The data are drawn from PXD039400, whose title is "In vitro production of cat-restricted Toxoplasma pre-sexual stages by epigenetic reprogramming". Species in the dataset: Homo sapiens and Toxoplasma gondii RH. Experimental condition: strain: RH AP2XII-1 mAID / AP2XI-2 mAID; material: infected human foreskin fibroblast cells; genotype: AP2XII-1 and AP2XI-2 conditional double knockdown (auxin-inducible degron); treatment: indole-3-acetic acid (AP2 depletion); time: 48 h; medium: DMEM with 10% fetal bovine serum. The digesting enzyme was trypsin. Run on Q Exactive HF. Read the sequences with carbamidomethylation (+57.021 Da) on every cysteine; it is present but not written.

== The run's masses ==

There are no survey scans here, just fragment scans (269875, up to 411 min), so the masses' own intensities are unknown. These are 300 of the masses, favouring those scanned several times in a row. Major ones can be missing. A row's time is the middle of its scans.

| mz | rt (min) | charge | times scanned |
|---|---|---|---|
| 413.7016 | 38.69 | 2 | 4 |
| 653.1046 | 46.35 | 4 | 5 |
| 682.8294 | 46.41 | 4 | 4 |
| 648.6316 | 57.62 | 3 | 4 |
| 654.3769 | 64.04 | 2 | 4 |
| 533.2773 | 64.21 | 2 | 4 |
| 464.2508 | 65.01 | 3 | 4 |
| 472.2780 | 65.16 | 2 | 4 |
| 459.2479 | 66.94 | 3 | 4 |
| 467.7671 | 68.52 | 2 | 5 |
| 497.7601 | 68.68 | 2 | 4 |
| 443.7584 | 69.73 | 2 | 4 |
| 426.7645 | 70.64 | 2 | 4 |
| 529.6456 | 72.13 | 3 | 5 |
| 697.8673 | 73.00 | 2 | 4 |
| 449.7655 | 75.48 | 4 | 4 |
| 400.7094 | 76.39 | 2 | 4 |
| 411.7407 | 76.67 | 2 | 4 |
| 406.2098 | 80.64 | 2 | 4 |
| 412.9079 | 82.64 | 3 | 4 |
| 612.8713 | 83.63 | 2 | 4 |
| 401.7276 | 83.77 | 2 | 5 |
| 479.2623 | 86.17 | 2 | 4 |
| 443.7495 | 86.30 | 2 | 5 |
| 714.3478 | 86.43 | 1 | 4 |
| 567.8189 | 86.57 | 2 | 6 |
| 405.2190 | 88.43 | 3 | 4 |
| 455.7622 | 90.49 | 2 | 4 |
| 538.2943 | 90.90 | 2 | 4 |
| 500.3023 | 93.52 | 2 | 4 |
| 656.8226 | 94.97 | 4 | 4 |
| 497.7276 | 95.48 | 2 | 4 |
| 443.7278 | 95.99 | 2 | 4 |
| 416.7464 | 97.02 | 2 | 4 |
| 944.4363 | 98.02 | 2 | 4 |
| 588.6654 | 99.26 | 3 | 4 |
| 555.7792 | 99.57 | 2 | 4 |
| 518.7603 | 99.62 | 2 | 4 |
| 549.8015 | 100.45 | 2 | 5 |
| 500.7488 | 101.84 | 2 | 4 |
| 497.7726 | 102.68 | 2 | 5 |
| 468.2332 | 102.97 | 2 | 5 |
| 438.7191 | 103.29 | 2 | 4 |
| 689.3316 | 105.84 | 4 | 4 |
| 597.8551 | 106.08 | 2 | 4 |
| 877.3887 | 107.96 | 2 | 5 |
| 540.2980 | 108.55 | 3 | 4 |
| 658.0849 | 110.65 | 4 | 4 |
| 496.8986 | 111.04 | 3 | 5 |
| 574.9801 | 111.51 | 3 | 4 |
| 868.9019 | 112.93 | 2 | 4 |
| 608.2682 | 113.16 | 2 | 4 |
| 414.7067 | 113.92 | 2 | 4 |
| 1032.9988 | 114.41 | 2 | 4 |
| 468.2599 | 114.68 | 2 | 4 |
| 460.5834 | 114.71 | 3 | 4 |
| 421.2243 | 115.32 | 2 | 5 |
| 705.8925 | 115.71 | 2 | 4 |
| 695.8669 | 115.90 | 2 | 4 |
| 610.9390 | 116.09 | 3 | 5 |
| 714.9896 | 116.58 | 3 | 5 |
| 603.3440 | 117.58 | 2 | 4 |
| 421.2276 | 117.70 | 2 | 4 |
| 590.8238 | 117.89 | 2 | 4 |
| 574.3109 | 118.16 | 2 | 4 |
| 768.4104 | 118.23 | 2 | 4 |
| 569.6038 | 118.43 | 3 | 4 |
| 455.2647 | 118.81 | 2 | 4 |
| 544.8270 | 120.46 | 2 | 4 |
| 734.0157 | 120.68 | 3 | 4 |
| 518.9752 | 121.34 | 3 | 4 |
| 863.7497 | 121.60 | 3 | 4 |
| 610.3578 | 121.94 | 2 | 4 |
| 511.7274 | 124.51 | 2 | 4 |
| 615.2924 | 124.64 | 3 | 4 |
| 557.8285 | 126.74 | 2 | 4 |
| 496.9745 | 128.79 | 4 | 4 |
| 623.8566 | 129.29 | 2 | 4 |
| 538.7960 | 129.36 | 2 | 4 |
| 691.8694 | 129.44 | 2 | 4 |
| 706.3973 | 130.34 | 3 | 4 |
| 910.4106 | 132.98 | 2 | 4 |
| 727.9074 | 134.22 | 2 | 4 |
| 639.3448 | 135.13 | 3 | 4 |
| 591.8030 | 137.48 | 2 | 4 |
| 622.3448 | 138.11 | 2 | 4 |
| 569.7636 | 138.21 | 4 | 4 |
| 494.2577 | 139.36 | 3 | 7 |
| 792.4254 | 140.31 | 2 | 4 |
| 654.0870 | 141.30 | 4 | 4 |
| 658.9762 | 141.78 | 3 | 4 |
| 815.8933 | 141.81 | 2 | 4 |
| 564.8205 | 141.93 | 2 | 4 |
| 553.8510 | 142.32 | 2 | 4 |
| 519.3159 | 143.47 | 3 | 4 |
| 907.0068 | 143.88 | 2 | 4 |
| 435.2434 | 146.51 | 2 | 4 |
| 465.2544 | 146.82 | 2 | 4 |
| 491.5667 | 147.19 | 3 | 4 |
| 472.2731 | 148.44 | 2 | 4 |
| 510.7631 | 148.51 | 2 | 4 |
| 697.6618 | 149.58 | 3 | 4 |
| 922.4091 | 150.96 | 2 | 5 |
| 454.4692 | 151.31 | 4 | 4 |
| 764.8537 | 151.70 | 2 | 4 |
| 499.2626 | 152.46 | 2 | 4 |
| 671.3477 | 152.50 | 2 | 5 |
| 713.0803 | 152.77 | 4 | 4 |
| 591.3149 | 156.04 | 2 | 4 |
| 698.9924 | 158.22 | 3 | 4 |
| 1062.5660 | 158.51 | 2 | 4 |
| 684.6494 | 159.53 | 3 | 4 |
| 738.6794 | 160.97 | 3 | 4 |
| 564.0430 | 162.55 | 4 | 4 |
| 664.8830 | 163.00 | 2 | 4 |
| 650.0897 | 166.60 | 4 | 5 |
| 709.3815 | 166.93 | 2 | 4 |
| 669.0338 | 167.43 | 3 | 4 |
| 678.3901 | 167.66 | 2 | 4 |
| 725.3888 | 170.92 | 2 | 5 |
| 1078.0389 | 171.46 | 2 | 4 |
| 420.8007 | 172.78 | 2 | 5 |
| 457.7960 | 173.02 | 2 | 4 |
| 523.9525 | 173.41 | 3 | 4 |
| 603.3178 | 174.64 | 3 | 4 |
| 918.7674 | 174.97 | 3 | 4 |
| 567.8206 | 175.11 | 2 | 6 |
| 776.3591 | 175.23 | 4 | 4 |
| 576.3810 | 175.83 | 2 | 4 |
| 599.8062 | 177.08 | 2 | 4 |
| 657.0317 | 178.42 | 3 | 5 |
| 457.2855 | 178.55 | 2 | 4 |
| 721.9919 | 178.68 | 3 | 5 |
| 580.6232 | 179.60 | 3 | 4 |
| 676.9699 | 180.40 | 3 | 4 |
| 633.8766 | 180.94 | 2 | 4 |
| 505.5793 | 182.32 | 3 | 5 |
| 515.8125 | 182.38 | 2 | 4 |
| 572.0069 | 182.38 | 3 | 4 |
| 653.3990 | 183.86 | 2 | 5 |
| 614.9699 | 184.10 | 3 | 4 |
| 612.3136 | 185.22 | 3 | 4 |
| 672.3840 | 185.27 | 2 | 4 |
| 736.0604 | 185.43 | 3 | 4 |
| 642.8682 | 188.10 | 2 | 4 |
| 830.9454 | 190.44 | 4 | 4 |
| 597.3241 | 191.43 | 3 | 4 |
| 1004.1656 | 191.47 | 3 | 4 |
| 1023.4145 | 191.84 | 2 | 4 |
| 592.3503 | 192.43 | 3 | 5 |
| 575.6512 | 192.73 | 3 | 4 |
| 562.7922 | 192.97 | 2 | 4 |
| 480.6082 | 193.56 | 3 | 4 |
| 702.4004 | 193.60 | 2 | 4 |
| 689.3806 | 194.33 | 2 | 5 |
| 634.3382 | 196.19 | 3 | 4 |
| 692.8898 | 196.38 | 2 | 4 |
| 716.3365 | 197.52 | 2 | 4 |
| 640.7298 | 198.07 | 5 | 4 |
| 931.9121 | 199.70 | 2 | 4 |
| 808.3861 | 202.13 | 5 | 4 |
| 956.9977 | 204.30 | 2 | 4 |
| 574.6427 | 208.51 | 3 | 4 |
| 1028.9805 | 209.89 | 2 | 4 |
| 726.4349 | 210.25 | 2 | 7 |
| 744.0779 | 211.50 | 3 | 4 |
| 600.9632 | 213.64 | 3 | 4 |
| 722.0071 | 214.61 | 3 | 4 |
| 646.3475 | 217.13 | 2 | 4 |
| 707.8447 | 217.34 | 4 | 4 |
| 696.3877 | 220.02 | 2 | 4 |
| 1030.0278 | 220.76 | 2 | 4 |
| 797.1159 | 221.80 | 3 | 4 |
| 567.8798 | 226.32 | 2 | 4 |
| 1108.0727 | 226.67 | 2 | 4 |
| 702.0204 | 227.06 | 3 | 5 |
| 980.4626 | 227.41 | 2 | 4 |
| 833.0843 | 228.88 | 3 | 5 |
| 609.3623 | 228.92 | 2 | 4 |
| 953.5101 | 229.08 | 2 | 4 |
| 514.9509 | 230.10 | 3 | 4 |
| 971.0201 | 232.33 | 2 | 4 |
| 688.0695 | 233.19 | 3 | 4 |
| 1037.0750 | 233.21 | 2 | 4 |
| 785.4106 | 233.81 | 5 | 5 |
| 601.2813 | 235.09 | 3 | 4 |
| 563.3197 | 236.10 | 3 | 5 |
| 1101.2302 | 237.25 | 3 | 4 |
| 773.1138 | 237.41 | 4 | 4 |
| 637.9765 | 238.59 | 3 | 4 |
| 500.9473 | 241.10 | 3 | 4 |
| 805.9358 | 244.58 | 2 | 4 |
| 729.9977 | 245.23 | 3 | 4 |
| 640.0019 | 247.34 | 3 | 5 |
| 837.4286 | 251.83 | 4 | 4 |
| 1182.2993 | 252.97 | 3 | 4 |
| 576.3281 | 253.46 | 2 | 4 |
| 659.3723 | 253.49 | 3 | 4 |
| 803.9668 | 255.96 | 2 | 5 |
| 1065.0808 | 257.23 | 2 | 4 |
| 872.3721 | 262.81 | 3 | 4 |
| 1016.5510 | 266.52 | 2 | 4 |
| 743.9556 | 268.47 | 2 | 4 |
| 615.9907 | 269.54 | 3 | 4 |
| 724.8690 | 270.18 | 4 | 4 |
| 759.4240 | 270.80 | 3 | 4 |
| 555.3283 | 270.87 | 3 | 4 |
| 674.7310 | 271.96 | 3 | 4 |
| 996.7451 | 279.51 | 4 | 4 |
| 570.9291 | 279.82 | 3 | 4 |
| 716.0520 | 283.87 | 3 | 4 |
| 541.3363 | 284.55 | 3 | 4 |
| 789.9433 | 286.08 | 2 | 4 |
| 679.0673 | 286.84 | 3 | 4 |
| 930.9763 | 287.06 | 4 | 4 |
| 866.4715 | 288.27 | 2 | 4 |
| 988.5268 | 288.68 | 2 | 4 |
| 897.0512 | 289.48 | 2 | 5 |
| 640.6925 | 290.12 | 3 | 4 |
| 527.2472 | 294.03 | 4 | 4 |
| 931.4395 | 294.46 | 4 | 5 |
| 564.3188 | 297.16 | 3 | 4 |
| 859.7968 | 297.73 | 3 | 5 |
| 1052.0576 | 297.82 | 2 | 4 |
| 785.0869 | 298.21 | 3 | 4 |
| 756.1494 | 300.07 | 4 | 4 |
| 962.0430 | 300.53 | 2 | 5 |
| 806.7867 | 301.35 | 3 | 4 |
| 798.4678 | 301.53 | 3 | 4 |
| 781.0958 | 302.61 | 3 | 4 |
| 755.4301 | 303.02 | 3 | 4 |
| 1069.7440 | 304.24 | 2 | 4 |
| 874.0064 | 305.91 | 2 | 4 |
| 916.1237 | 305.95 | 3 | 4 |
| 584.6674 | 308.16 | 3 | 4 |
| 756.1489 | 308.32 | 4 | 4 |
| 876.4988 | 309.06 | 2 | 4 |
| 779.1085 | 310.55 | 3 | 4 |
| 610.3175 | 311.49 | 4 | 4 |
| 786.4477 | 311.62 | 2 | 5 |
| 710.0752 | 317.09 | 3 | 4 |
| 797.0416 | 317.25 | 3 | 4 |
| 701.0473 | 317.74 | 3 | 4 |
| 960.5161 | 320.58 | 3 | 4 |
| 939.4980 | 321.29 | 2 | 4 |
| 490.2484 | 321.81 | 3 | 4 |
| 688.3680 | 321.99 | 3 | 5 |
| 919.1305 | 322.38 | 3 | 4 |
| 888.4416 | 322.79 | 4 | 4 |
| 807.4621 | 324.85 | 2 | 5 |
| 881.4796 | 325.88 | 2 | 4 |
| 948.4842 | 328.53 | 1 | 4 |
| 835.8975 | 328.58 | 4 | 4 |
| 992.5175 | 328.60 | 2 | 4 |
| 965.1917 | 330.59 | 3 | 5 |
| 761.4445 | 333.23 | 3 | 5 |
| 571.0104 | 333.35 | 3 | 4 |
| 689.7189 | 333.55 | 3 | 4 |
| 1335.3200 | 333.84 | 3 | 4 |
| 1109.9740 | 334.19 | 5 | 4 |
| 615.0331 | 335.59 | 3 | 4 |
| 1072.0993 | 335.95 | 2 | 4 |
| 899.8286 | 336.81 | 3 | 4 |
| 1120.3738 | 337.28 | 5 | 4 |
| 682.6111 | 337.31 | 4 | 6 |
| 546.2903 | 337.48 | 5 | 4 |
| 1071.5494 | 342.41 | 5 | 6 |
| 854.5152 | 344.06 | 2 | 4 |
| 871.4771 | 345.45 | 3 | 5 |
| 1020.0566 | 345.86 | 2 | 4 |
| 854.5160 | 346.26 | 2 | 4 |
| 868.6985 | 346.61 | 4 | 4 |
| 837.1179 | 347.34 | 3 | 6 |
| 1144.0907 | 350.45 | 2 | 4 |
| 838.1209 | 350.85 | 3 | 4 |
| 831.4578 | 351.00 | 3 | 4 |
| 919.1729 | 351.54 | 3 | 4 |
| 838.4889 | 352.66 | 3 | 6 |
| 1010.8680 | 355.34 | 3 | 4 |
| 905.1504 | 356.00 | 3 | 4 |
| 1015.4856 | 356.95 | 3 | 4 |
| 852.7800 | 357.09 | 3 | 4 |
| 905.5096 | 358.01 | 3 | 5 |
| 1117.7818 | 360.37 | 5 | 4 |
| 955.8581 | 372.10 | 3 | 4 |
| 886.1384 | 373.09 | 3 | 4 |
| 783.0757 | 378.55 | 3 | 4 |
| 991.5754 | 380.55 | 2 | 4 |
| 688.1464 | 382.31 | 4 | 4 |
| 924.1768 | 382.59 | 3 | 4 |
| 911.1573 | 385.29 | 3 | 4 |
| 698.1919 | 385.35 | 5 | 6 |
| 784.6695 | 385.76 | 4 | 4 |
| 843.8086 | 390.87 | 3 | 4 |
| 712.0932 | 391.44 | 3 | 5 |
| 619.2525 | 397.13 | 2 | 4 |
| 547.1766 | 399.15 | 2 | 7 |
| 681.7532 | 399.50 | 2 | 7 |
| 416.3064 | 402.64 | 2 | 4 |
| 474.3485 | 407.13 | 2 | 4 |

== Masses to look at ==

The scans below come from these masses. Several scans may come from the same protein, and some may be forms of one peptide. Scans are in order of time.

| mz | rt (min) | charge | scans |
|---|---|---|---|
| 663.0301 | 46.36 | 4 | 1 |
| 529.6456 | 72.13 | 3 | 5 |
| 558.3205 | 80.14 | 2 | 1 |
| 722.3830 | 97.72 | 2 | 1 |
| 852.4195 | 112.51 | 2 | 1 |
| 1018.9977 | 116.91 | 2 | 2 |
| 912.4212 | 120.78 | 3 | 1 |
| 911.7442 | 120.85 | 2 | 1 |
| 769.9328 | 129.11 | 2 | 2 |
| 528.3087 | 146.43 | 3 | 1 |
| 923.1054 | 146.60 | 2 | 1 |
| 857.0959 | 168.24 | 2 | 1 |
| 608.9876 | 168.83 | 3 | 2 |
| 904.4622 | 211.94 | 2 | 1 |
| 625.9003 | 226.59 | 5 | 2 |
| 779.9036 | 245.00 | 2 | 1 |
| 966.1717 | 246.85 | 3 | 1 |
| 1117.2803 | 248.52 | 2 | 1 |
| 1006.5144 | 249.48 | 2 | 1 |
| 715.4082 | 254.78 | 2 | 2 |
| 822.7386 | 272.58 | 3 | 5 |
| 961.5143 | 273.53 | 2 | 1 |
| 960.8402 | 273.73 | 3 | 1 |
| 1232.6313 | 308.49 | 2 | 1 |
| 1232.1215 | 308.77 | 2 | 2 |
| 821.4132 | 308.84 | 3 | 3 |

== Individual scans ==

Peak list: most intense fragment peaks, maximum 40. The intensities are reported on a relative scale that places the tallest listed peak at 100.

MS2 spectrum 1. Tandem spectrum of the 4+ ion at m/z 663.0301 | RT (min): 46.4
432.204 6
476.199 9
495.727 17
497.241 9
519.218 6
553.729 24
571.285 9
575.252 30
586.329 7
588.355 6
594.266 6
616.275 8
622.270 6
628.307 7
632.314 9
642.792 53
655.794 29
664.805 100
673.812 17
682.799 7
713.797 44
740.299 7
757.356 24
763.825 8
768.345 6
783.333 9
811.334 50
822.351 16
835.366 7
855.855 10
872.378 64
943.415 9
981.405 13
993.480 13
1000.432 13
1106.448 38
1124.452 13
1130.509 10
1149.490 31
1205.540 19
Top candidate: unassigned
Part of the spectrum fits: RGDIEGEDAGECTNPACTCKPCR, charge 4, m/z 664.03; its peaks: y3 432.204, b5 571.285, b6 628.307, b8 872.378, b9 943.415, y7 981.405, b10 1000.432, y9 1149.490

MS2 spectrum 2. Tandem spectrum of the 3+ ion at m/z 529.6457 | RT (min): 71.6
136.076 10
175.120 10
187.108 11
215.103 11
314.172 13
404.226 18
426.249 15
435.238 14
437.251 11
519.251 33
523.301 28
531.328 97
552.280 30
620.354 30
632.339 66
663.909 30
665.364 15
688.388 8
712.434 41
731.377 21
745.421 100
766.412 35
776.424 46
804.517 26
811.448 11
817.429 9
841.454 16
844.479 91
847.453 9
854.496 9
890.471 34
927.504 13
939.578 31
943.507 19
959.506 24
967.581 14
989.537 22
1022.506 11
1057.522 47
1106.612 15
Top candidate: unidentified
Part of the spectrum fits: DVVLIDTAGR, charge 2, m/z 529.80; its peaks: y1 175.120, b2 215.103, b3 314.172, y4 404.226, y5 519.251, y6 632.339, y7 745.421

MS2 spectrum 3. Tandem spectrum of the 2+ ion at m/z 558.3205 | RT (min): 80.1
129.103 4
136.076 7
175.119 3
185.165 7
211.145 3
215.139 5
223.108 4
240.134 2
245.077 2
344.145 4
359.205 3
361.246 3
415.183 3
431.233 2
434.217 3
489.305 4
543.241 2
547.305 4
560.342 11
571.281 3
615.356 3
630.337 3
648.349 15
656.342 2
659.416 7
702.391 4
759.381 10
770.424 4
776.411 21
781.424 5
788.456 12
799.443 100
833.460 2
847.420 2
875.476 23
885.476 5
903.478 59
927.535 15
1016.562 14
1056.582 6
Top candidate: VLDEVAQLTK
Estimated confidence: 0.99
From: CCDC25 protein (BN1205_069070, B6KF29, Toxoplasma gondii)
Fragment matches:
y1-H2O 129.103
a2 185.165
internal-DEV 344.145
y3 361.246
internal-DEVA 415.183
y4 489.305
y5 560.342
y6 659.416
y7 788.456
y8-H2O 885.476
y8 903.478
y9 1016.562
Probable co-eluting peptide: EIVQTLMQR, charge 2, m/z 559.31; its peaks: y1 175.119, y3 434.217, y4 547.305, y5 648.349, y6 776.411, y7 875.476

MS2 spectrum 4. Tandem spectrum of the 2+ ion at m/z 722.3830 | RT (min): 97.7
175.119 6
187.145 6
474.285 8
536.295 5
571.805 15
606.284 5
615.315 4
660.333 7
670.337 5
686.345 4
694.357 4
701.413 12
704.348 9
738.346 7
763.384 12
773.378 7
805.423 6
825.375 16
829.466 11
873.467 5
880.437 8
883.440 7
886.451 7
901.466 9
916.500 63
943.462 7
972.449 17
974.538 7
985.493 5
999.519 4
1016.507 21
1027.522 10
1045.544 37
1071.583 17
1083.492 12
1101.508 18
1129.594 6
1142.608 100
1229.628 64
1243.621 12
Top candidate: TLSPESQQVWLR
Estimated confidence: 0.99
From: DnaJ domain-containing protein (BN1205_104160, A0A125YXJ7, Toxoplasma gondii)
Fragment matches:
y1 175.119
a2 187.145
y3 474.285
y9++ 571.805
y10++ 615.315
y5 701.413
y6 829.466
y7 916.500
y8-H2O 1027.522
y8 1045.544
y9 1142.608
y10 1229.628

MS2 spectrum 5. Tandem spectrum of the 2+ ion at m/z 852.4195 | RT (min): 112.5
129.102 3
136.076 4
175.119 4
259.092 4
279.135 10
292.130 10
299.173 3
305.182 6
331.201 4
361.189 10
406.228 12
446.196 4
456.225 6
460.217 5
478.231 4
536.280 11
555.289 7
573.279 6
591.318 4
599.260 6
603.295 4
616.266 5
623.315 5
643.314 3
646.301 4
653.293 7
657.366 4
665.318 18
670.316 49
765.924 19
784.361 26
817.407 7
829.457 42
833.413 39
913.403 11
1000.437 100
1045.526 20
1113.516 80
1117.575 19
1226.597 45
Top candidate: SVYQLLSENPPDGER
Estimated confidence: 0.99
From: THO complex subunit 1 (THOC1, Q96FV9, Homo sapiens)
Fragment matches:
imm Y 136.076
y1 175.119
internal-YQ 292.130
y3 361.189
b4-H2O 460.217
b4 478.231
b5 591.318
y6-NH3 653.293
y6 670.316
y7 784.361
y8 913.403
y9 1000.437
y10 1113.516
y11 1226.597

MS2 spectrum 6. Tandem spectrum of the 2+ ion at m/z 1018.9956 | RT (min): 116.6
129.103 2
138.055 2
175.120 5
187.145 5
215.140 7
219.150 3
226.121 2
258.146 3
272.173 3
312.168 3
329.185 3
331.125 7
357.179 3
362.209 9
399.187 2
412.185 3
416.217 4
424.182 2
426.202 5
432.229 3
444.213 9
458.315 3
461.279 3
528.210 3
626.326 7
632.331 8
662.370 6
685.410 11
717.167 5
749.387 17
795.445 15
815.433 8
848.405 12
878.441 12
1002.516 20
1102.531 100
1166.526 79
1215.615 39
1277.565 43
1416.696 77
Top candidate: ISGADINSICQESGM[Oxidation]LAVR
Estimated confidence: 0.99
From: 26S proteasome regulatory subunit 6B (PSMC4, P43686, Homo sapiens)
Fragment matches:
y1 175.120
b3 258.146
b4 329.185
internal-SGAD 331.125
internal-GADI 357.179
a5 416.217
b5-H2O 426.202
b5 444.213
y4 458.315
y6 662.370
y7 749.387
y8 878.441
y10-CH4SO 1102.531
y10 1166.526
y11-CH4SO 1215.615
y13-CH4SO 1416.696

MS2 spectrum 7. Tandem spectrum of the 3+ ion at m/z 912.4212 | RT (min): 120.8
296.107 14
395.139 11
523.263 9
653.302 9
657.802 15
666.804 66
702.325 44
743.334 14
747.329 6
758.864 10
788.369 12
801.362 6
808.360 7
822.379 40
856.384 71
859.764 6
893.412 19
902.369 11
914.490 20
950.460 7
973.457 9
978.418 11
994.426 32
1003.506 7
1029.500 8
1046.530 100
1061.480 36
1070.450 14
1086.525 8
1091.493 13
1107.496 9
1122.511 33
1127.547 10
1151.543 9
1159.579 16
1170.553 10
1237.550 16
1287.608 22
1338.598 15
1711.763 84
Top candidate: CYASLQAVEPEFTDKGDGTIESCR at M+2
Estimated confidence: 0.90
From: CCDC25 protein (BN1205_069070, B6KF29, Toxoplasma gondii)
Fragment matches:
a2 296.107
b3 395.139
y13++ 743.334
y7 822.379
y15++ 856.384
b8 893.412
y9 994.426
y19-NH3++ 1061.480
y11 1237.550
y12 1338.598
y15 1711.763

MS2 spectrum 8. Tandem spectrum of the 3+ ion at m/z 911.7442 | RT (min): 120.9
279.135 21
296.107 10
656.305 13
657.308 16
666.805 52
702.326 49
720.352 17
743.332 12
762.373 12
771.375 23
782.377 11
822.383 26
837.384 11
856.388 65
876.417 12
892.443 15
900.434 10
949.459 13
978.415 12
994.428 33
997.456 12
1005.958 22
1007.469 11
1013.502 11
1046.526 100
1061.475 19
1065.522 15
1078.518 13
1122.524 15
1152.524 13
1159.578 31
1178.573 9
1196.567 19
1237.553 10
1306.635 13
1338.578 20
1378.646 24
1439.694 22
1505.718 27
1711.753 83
Top candidate: CYASLQAVEPEFTDKGDGTIESCR
Estimated confidence: 0.90
From: CCDC25 protein (BN1205_069070, B6KF29, Toxoplasma gondii)
Fragment matches:
a2 296.107
y13++ 743.332
y7 822.383
y15++ 856.388
y9 994.428
y18-NH3++ 997.456
y18++ 1005.958
y19-NH3++ 1061.475
y10 1122.524
y22-H2O++ 1196.567
y11 1237.553
y12 1338.578
y15 1711.753

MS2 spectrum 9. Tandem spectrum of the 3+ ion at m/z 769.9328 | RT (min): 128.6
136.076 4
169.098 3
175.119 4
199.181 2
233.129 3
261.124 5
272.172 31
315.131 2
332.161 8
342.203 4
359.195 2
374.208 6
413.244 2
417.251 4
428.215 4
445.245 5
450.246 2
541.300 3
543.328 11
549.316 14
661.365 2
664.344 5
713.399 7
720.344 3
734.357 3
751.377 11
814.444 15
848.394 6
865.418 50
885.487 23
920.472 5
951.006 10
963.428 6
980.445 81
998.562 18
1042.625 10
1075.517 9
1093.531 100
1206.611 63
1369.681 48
Top candidate: no confident match
Part of the spectrum fits: APYLLDNSDVQFR, charge 2, m/z 769.39; its peaks: b2 169.098, y1 175.119, b3 332.161, b4 445.245, y3 450.246, y4 549.316, y5 664.344, y6 751.377, y7 865.418, y8 980.445, y9 1093.531, y10 1206.611, y11 1369.681

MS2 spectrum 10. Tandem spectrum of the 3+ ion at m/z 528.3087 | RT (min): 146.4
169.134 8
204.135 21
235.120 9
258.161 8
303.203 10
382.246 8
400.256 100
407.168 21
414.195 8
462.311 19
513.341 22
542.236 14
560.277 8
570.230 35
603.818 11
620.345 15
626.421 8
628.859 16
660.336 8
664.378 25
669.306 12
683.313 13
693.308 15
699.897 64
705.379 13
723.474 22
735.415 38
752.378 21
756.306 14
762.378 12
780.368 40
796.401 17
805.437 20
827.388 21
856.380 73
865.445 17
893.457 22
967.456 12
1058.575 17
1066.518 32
Top candidate: LAAAW[Dioxidation]DALIVRPVR
Estimated confidence: 0.40
From: ADP-dependent glucokinase (ADPGK, Q9BRR6, Homo sapiens), if the peptide is right
Fragment matches:
y8++ 462.311
y10-NH3++ 620.345
y10++ 628.859
y11++ 664.378
y12++ 699.897
y13++ 735.415

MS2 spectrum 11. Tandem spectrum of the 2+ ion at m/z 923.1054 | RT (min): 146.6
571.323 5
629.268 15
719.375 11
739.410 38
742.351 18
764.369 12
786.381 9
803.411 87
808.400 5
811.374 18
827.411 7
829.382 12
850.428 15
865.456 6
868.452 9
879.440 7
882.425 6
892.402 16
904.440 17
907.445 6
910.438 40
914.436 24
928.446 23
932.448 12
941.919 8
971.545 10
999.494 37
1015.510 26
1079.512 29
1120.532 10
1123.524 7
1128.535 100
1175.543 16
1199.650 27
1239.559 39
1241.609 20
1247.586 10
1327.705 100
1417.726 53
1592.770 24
Top candidate: unknown
Part of the spectrum fits: AYHEQLSVAEITNACFEPANQM[Oxidation]VK, charge 3, m/z 922.77; its peaks: b5 629.268, b6 742.351, y7 803.411, b7 829.382, b8 928.446, y8 932.448, b9 999.494, y9 1079.512, b10 1128.535, b11 1241.609

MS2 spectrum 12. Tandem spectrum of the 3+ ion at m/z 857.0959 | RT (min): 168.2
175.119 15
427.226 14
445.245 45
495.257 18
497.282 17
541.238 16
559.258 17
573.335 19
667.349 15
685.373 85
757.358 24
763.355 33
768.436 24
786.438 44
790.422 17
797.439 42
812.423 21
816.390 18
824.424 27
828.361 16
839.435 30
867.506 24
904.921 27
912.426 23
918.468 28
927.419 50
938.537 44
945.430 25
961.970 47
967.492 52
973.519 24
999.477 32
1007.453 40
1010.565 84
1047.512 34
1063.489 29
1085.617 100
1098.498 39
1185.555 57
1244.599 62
Top candidate: no peptide assigned
Part of the spectrum fits: SSGPTSLFAVTVAPPGAR, charge 2, m/z 857.96; its peaks: y1 175.119, y5 497.282, y8 768.436, y9 867.506, y10 938.537, y11 1085.617

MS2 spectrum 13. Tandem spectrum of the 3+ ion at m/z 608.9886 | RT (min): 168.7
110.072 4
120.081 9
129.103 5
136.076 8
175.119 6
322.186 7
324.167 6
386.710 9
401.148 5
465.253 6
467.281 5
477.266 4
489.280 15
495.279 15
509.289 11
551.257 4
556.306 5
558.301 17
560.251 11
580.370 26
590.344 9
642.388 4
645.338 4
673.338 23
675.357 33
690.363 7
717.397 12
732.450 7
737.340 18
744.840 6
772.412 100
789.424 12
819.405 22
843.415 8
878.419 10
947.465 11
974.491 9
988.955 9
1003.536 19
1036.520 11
Top candidate: QPHVDIVYTPWSNLR
Estimated confidence: 0.90
From: CCDC25 protein (BN1205_069070, B6KF29, Toxoplasma gondii)
Fragment matches:
imm H 110.072
imm Y 136.076
y1 175.119
y6++ 386.710
y4 489.280
b5-NH3 560.251
b6-NH3 673.338
y5 675.357
b6 690.363
y6 772.412
b7 789.424
y8 1036.520

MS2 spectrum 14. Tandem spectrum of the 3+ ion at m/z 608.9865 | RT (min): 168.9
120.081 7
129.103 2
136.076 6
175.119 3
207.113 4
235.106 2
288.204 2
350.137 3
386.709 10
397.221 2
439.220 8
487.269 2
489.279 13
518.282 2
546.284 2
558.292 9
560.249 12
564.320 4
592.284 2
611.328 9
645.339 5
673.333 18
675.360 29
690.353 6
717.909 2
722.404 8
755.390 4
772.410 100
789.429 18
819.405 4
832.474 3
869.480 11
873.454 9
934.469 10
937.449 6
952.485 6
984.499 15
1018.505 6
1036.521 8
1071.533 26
The same precursor as scan 13 and at about the same time. The peaks in common include scan 13's b6, b7, y1, y4, y5, y6, y6++ and y8.
Top candidate: QPHVDIVYTPWSNLR
Estimated confidence: 0.99
From: CCDC25 protein (BN1205_069070, B6KF29, Toxoplasma gondii)
Fragment matches:
imm Y 136.076
y1 175.119
y2 288.204
y6++ 386.709
y4 489.279
b5-NH3 560.249
b6-NH3 673.333
y5 675.360
b6 690.353
y6-NH3 755.390
y6 772.410
b7 789.429
y7 873.454
b8-H2O 934.469
b8 952.485
y8-H2O 1018.505
y8 1036.521

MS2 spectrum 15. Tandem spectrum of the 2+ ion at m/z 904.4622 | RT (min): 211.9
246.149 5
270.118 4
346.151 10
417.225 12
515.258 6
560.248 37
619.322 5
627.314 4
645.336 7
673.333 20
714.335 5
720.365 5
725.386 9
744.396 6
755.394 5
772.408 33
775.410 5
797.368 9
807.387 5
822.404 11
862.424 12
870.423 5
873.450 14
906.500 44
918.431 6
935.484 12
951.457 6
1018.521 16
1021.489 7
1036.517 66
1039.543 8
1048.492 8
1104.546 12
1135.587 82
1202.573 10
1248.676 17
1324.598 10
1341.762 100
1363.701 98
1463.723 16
Compared with scan 14, this peptide measures about 17.03 Da lighter. Shared peaks include that scan's y7. Shifted by that mass: that scan's b6 to 673.333, b7 to 772.408.
Top candidate: [Gln->pyro-Glu]-QPHVDIVYTPWSNLR
Estimated confidence: 0.99
From: CCDC25 protein (BN1205_069070, B6KF29, Toxoplasma gondii)
Fragment matches:
b3 346.151
b5 560.248
a6 645.336
b6 673.333
y6-NH3 755.394
b7 772.408
y7 873.450
b8-NH3 918.431
y8-H2O 1018.521
b9 1036.517
y9 1135.587
y10 1248.676
y11 1363.701

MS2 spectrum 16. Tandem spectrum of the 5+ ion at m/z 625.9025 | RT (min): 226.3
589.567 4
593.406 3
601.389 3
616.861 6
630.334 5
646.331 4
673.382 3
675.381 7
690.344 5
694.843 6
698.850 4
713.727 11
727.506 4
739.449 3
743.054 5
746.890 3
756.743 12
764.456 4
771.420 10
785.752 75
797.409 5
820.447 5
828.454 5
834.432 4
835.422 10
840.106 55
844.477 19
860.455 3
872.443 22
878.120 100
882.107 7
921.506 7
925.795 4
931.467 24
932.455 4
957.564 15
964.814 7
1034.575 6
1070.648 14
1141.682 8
Top candidate: LAKELPPPSEEIKTGEDEDEEDNDALLK at M+1
Estimated confidence: 0.20
Could also be: LAKELPPPSEEIKTGEDEDEEDN[Deamidated]DALLK (0.15)
The 1 Da shift has two readings: isotope or deamidation.
From: THO complex subunit 1 (THOC1, Q96FV9, Homo sapiens), if the peptide is right
Fragment matches for the first candidate:
y6 673.382
b16++ 860.455

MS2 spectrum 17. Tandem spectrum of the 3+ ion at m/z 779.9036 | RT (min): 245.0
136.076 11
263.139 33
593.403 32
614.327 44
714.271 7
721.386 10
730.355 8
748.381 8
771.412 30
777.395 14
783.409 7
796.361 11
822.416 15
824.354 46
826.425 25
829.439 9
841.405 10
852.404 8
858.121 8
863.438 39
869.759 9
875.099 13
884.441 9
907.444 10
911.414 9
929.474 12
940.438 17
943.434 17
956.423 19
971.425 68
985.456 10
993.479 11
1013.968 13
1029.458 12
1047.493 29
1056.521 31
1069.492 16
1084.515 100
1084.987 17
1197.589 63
Top candidate: not identified

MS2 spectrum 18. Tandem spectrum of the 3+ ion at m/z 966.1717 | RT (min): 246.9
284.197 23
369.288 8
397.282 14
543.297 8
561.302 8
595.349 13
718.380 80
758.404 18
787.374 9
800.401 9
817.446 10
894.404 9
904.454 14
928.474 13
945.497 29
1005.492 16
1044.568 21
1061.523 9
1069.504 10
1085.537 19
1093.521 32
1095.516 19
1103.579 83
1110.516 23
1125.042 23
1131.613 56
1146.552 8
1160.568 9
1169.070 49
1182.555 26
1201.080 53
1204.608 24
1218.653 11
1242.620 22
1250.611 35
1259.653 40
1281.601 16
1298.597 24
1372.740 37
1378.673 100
Top candidate: VALLVAQQTM[Oxidation]LNHEQTPTFYSFLTK
Estimated confidence: 0.90
From: Uncharacterized protein (BN1205_015890, B9Q5A2, Toxoplasma gondii)
Fragment matches:
b3 284.197
a4 369.288
b4 397.282
y5 595.349
y6 758.404
y15-H2O++ 904.454
b19-NH3++ 1061.523
y9 1103.579
y20++ 1201.080
y21++ 1250.611

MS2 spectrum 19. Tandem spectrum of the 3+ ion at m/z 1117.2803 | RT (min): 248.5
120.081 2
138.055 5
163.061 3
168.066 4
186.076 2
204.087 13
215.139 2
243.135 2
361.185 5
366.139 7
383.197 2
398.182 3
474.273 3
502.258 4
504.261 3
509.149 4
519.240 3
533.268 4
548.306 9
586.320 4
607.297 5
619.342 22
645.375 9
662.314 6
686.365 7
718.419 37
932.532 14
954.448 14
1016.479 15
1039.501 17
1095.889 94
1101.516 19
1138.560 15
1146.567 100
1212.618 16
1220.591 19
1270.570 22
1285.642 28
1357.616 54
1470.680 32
Top candidate: unidentified

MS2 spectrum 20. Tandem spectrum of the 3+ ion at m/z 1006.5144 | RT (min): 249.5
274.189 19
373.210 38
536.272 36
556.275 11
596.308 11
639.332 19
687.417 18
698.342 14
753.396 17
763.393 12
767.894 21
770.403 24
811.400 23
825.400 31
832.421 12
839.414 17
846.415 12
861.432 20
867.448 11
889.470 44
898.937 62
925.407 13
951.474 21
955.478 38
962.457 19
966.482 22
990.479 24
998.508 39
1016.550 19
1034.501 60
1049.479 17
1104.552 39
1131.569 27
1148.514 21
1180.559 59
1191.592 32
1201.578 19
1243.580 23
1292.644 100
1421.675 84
Top candidate: no peptide assigned

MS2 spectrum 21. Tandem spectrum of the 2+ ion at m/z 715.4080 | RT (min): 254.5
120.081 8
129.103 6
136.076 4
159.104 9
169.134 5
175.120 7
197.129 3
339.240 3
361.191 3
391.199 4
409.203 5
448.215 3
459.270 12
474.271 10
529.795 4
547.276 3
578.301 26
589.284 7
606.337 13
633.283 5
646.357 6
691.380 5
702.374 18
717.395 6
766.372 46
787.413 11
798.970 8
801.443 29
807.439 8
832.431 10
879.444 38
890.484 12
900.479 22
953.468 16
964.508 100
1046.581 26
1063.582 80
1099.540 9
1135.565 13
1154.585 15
Top candidate: LGPVVYVLDLADR
Estimated confidence: 0.99
From: E3 ubiquitin-protein ligase MARCHF5 (MARCHF5, Q9NX47, Homo sapiens)
Fragment matches:
imm Y 136.076
internal-PV-CO 169.134
y1 175.120
internal-PV 197.129
y4 474.271
y5 589.284
y6 702.374
y7 801.443
y8 964.508
y9 1063.582

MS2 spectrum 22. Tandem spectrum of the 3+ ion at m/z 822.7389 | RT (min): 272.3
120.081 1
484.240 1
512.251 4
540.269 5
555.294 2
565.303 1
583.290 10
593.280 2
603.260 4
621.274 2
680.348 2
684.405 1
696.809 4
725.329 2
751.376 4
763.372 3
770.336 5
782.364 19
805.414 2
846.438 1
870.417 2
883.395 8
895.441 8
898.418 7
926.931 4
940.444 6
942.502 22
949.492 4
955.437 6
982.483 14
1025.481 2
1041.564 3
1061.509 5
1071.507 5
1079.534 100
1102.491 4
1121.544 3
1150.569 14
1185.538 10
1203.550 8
Top candidate: APPW[Dioxidation]VPAM[Oxidation]GFTLAPSLGCFVGSR
Estimated confidence: 0.85
From: Translocator protein (TSPO, P30536, Homo sapiens)
Fragment matches:
imm F 120.081
internal-PPW[Dioxidation]V 512.251
y10++ 540.269
a5 555.294
y5 565.303
b5 583.290
internal-PAM[Oxidation]GFT 621.274
b6 680.348
y6 725.329
b7 751.376
y7 782.364
a8 870.417
y8 895.441
b8 898.418
b9 955.437
y9 982.483
y10-H2O 1061.509
y10 1079.534
b10 1102.491
y11 1150.569
b11-H2O 1185.538
b11 1203.550

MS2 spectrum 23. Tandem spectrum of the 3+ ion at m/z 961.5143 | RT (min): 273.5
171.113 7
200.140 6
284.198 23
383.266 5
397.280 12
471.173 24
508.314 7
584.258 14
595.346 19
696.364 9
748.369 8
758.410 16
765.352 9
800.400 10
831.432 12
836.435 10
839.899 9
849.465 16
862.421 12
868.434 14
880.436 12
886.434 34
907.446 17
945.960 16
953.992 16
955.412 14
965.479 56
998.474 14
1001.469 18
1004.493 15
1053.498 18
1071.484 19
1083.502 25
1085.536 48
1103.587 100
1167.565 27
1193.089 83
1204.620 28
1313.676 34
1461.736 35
Top candidate: VALLVAQQTMLNHEQTPTFYSFLTK at M+2
Estimated confidence: 0.90
From: Uncharacterized protein (BN1205_015890, B9Q5A2, Toxoplasma gondii)
Fragment matches:
b2 171.113
b3 284.198
b4 397.280
y4 508.314
y5 595.346
y6 758.410
y9 1103.587
y20++ 1193.089
y10 1204.620
y12 1461.736

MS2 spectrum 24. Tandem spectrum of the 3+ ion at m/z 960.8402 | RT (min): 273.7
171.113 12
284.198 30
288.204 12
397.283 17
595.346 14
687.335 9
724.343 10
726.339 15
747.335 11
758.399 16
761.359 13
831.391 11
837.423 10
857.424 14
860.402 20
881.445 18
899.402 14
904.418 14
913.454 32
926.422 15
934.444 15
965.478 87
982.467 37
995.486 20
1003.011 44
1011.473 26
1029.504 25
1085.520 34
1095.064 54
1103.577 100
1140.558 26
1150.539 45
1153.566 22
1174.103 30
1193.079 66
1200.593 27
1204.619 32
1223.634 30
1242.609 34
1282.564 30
Compared with scan 18, the neutral mass is about 15.99 Da lighter. Recurring here: scan 18's b3, b4, y5, y6 and y9. Moved by the same mass, divided by the ion's charge: scan 18's y20++ to 1193.079, y21++ to 1242.609.
Top candidate: VALLVAQQTMLNHEQTPTFYSFLTK
Estimated confidence: 0.90
From: Uncharacterized protein (BN1205_015890, B9Q5A2, Toxoplasma gondii)
Fragment matches:
b2 171.113
b3 284.198
b4 397.283
y5 595.346
y6 758.399
y15++ 913.454
y17++ 1029.504
y9 1103.577
y20++ 1193.079
y10 1204.619
y21++ 1242.609

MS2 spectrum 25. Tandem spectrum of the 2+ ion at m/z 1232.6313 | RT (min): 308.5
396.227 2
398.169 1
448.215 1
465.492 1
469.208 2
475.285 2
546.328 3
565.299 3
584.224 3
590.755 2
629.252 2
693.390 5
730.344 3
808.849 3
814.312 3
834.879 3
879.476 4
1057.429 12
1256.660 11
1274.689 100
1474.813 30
Top candidate: GATDAADETGVSIPLGQWFANTLK at M+2
Estimated confidence: 0.90
From: Uncharacterized protein (BN1205_015890, B9Q5A2, Toxoplasma gondii)
Fragment matches:
internal-PLGQ 396.227
b5-H2O 398.169
b6-H2O 469.208
y4 475.285
y5 546.328
b7-H2O 584.224
y6 693.390
b9-H2O 814.312
y7 879.476
b12-H2O 1057.429
y11-H2O 1256.660
y11 1274.689
y13 1474.813

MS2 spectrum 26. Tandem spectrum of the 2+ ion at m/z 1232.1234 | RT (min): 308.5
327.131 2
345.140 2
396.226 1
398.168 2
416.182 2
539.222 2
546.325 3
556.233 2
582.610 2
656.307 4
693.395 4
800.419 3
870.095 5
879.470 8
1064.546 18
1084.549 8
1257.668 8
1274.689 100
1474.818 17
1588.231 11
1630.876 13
Top candidate: GATDAADETGVSIPLGQWFANTLK at M+1
Estimated confidence: 0.90
From: Uncharacterized protein (BN1205_015890, B9Q5A2, Toxoplasma gondii)
Fragment matches:
b4-H2O 327.131
b4 345.140
internal-PLGQ 396.226
b5-H2O 398.168
b5 416.182
y5 546.325
y6 693.395
y7 879.470
y9 1064.546
y11-NH3 1257.668
y11 1274.689
y13 1474.818
y15 1630.876

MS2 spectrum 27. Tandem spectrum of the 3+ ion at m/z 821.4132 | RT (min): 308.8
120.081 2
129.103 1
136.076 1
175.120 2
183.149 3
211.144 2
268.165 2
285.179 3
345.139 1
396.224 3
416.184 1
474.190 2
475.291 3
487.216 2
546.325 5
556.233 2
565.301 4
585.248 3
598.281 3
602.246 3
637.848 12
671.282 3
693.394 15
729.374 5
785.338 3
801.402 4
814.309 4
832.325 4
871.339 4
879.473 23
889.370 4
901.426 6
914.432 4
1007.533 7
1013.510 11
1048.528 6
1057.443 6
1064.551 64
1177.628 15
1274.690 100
Top candidate: GATDAADETGVSIPLGQWFANTLK
Estimated confidence: 0.99
From: Uncharacterized protein (BN1205_015890, B9Q5A2, Toxoplasma gondii)
Fragment matches:
imm F 120.081
y1-H2O 129.103
internal-IP-CO 183.149
internal-IP 211.144
internal-PLG 268.165
b4 345.139
internal-PLGQ 396.224
b5 416.184
y4 475.291
b6 487.216
y5 546.325
b7 602.246
y11++ 637.848
y6 693.394
internal-PLGQWF 729.374
b9-H2O 814.309
b9 832.325
b10-H2O 871.339
y7 879.473
y8 1007.533
b12-H2O 1057.443
y9 1064.551
y10 1177.628
y11 1274.690

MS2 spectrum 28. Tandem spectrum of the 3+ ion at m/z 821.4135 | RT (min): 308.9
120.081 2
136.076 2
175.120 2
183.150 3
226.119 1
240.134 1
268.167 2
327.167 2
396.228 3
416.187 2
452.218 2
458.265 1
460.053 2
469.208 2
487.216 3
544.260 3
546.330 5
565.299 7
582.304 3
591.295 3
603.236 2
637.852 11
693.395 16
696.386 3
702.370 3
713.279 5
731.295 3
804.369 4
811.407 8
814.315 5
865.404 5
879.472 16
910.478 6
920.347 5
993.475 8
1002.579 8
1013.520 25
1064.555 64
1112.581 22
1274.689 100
The same precursor as scan 27 and at about the same time. The peaks in common include that scan's b6, y5, y6, y7, y9, y11 and y11++.
Top candidate: GATDAADETGVSIPLGQWFANTLK
Estimated confidence: 0.90
From: Uncharacterized protein (BN1205_015890, B9Q5A2, Toxoplasma gondii)
Fragment matches:
imm F 120.081
internal-PLG 268.167
internal-PLGQ 396.228
y4-NH3 458.265
b6-H2O 469.208
b6 487.216
y5 546.330
internal-PLGQW 582.304
y11++ 637.852
y6 693.395
b8-H2O 713.279
b8 731.295
b9-H2O 814.315
y7 879.472
y9 1064.555
y11 1274.689

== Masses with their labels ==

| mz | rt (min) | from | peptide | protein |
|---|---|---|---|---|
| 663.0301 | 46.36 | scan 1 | not assigned | - |
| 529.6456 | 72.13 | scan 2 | not assigned | - |
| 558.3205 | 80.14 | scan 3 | VLDEVAQLTK | CCDC25 protein (B6KF29) |
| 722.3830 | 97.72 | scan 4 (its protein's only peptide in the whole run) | TLSPESQQVWLR | DnaJ domain-containing protein (A0A125YXJ7) (rests on one peptide) |
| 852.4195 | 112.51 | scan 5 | SVYQLLSENPPDGER | THOC1 |
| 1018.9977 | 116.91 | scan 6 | ISGADINSICQESGM[Oxidation]LAVR | PSMC4 |
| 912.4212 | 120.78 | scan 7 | CYASLQAVEPEFTDKGDGTIESCR at M+2 | CCDC25 protein (B6KF29) |
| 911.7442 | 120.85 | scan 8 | CYASLQAVEPEFTDKGDGTIESCR | CCDC25 protein (B6KF29) |
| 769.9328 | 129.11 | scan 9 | not assigned | - |
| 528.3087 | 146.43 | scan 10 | LAAAW[Dioxidation]DALIVRPVR (only a guess) | ADPGK, if the peptide is right |
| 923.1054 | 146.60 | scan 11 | not assigned | - |
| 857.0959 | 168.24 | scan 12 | not assigned | - |
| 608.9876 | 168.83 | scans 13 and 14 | QPHVDIVYTPWSNLR | CCDC25 protein (B6KF29) |
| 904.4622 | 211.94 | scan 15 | [Gln->pyro-Glu]-QPHVDIVYTPWSNLR | CCDC25 protein (B6KF29) |
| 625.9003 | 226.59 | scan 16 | LAKELPPPSEEIKTGEDEDEEDNDALLK at M+1 (only a guess) | THOC1, if the peptide is right |
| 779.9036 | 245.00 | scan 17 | not assigned | - |
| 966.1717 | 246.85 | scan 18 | VALLVAQQTM[Oxidation]LNHEQTPTFYSFLTK | Uncharacterized protein (B9Q5A2) |
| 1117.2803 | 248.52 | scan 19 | not assigned | - |
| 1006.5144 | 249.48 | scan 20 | not assigned | - |
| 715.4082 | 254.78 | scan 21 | LGPVVYVLDLADR | MARCHF5 |
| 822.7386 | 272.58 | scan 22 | APPW[Dioxidation]VPAM[Oxidation]GFTLAPSLGCFVGSR | TSPO |
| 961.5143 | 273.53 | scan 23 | VALLVAQQTMLNHEQTPTFYSFLTK at M+2 | Uncharacterized protein (B9Q5A2) |
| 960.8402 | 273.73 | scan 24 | VALLVAQQTMLNHEQTPTFYSFLTK | Uncharacterized protein (B9Q5A2) |
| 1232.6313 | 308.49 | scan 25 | GATDAADETGVSIPLGQWFANTLK at M+2 | Uncharacterized protein (B9Q5A2) |
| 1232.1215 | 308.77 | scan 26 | GATDAADETGVSIPLGQWFANTLK at M+1 | Uncharacterized protein (B9Q5A2) |
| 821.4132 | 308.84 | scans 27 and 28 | GATDAADETGVSIPLGQWFANTLK | Uncharacterized protein (B9Q5A2) |

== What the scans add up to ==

- Scans 3, 7, 8, 13, 14 and 15: 3 peptides of CCDC25 protein (BN1205_069070, B6KF29, Toxoplasma gondii). These scans cover residues 74-83, 92-106 and 192-215 of its 222 residues.
- Scans 18, 23, 24, 25, 26, 27 and 28: 2 peptides of Uncharacterized protein (BN1205_015890, B9Q5A2, Toxoplasma gondii). These scans cover residues 177-200 and 320-344 of its 400 residues.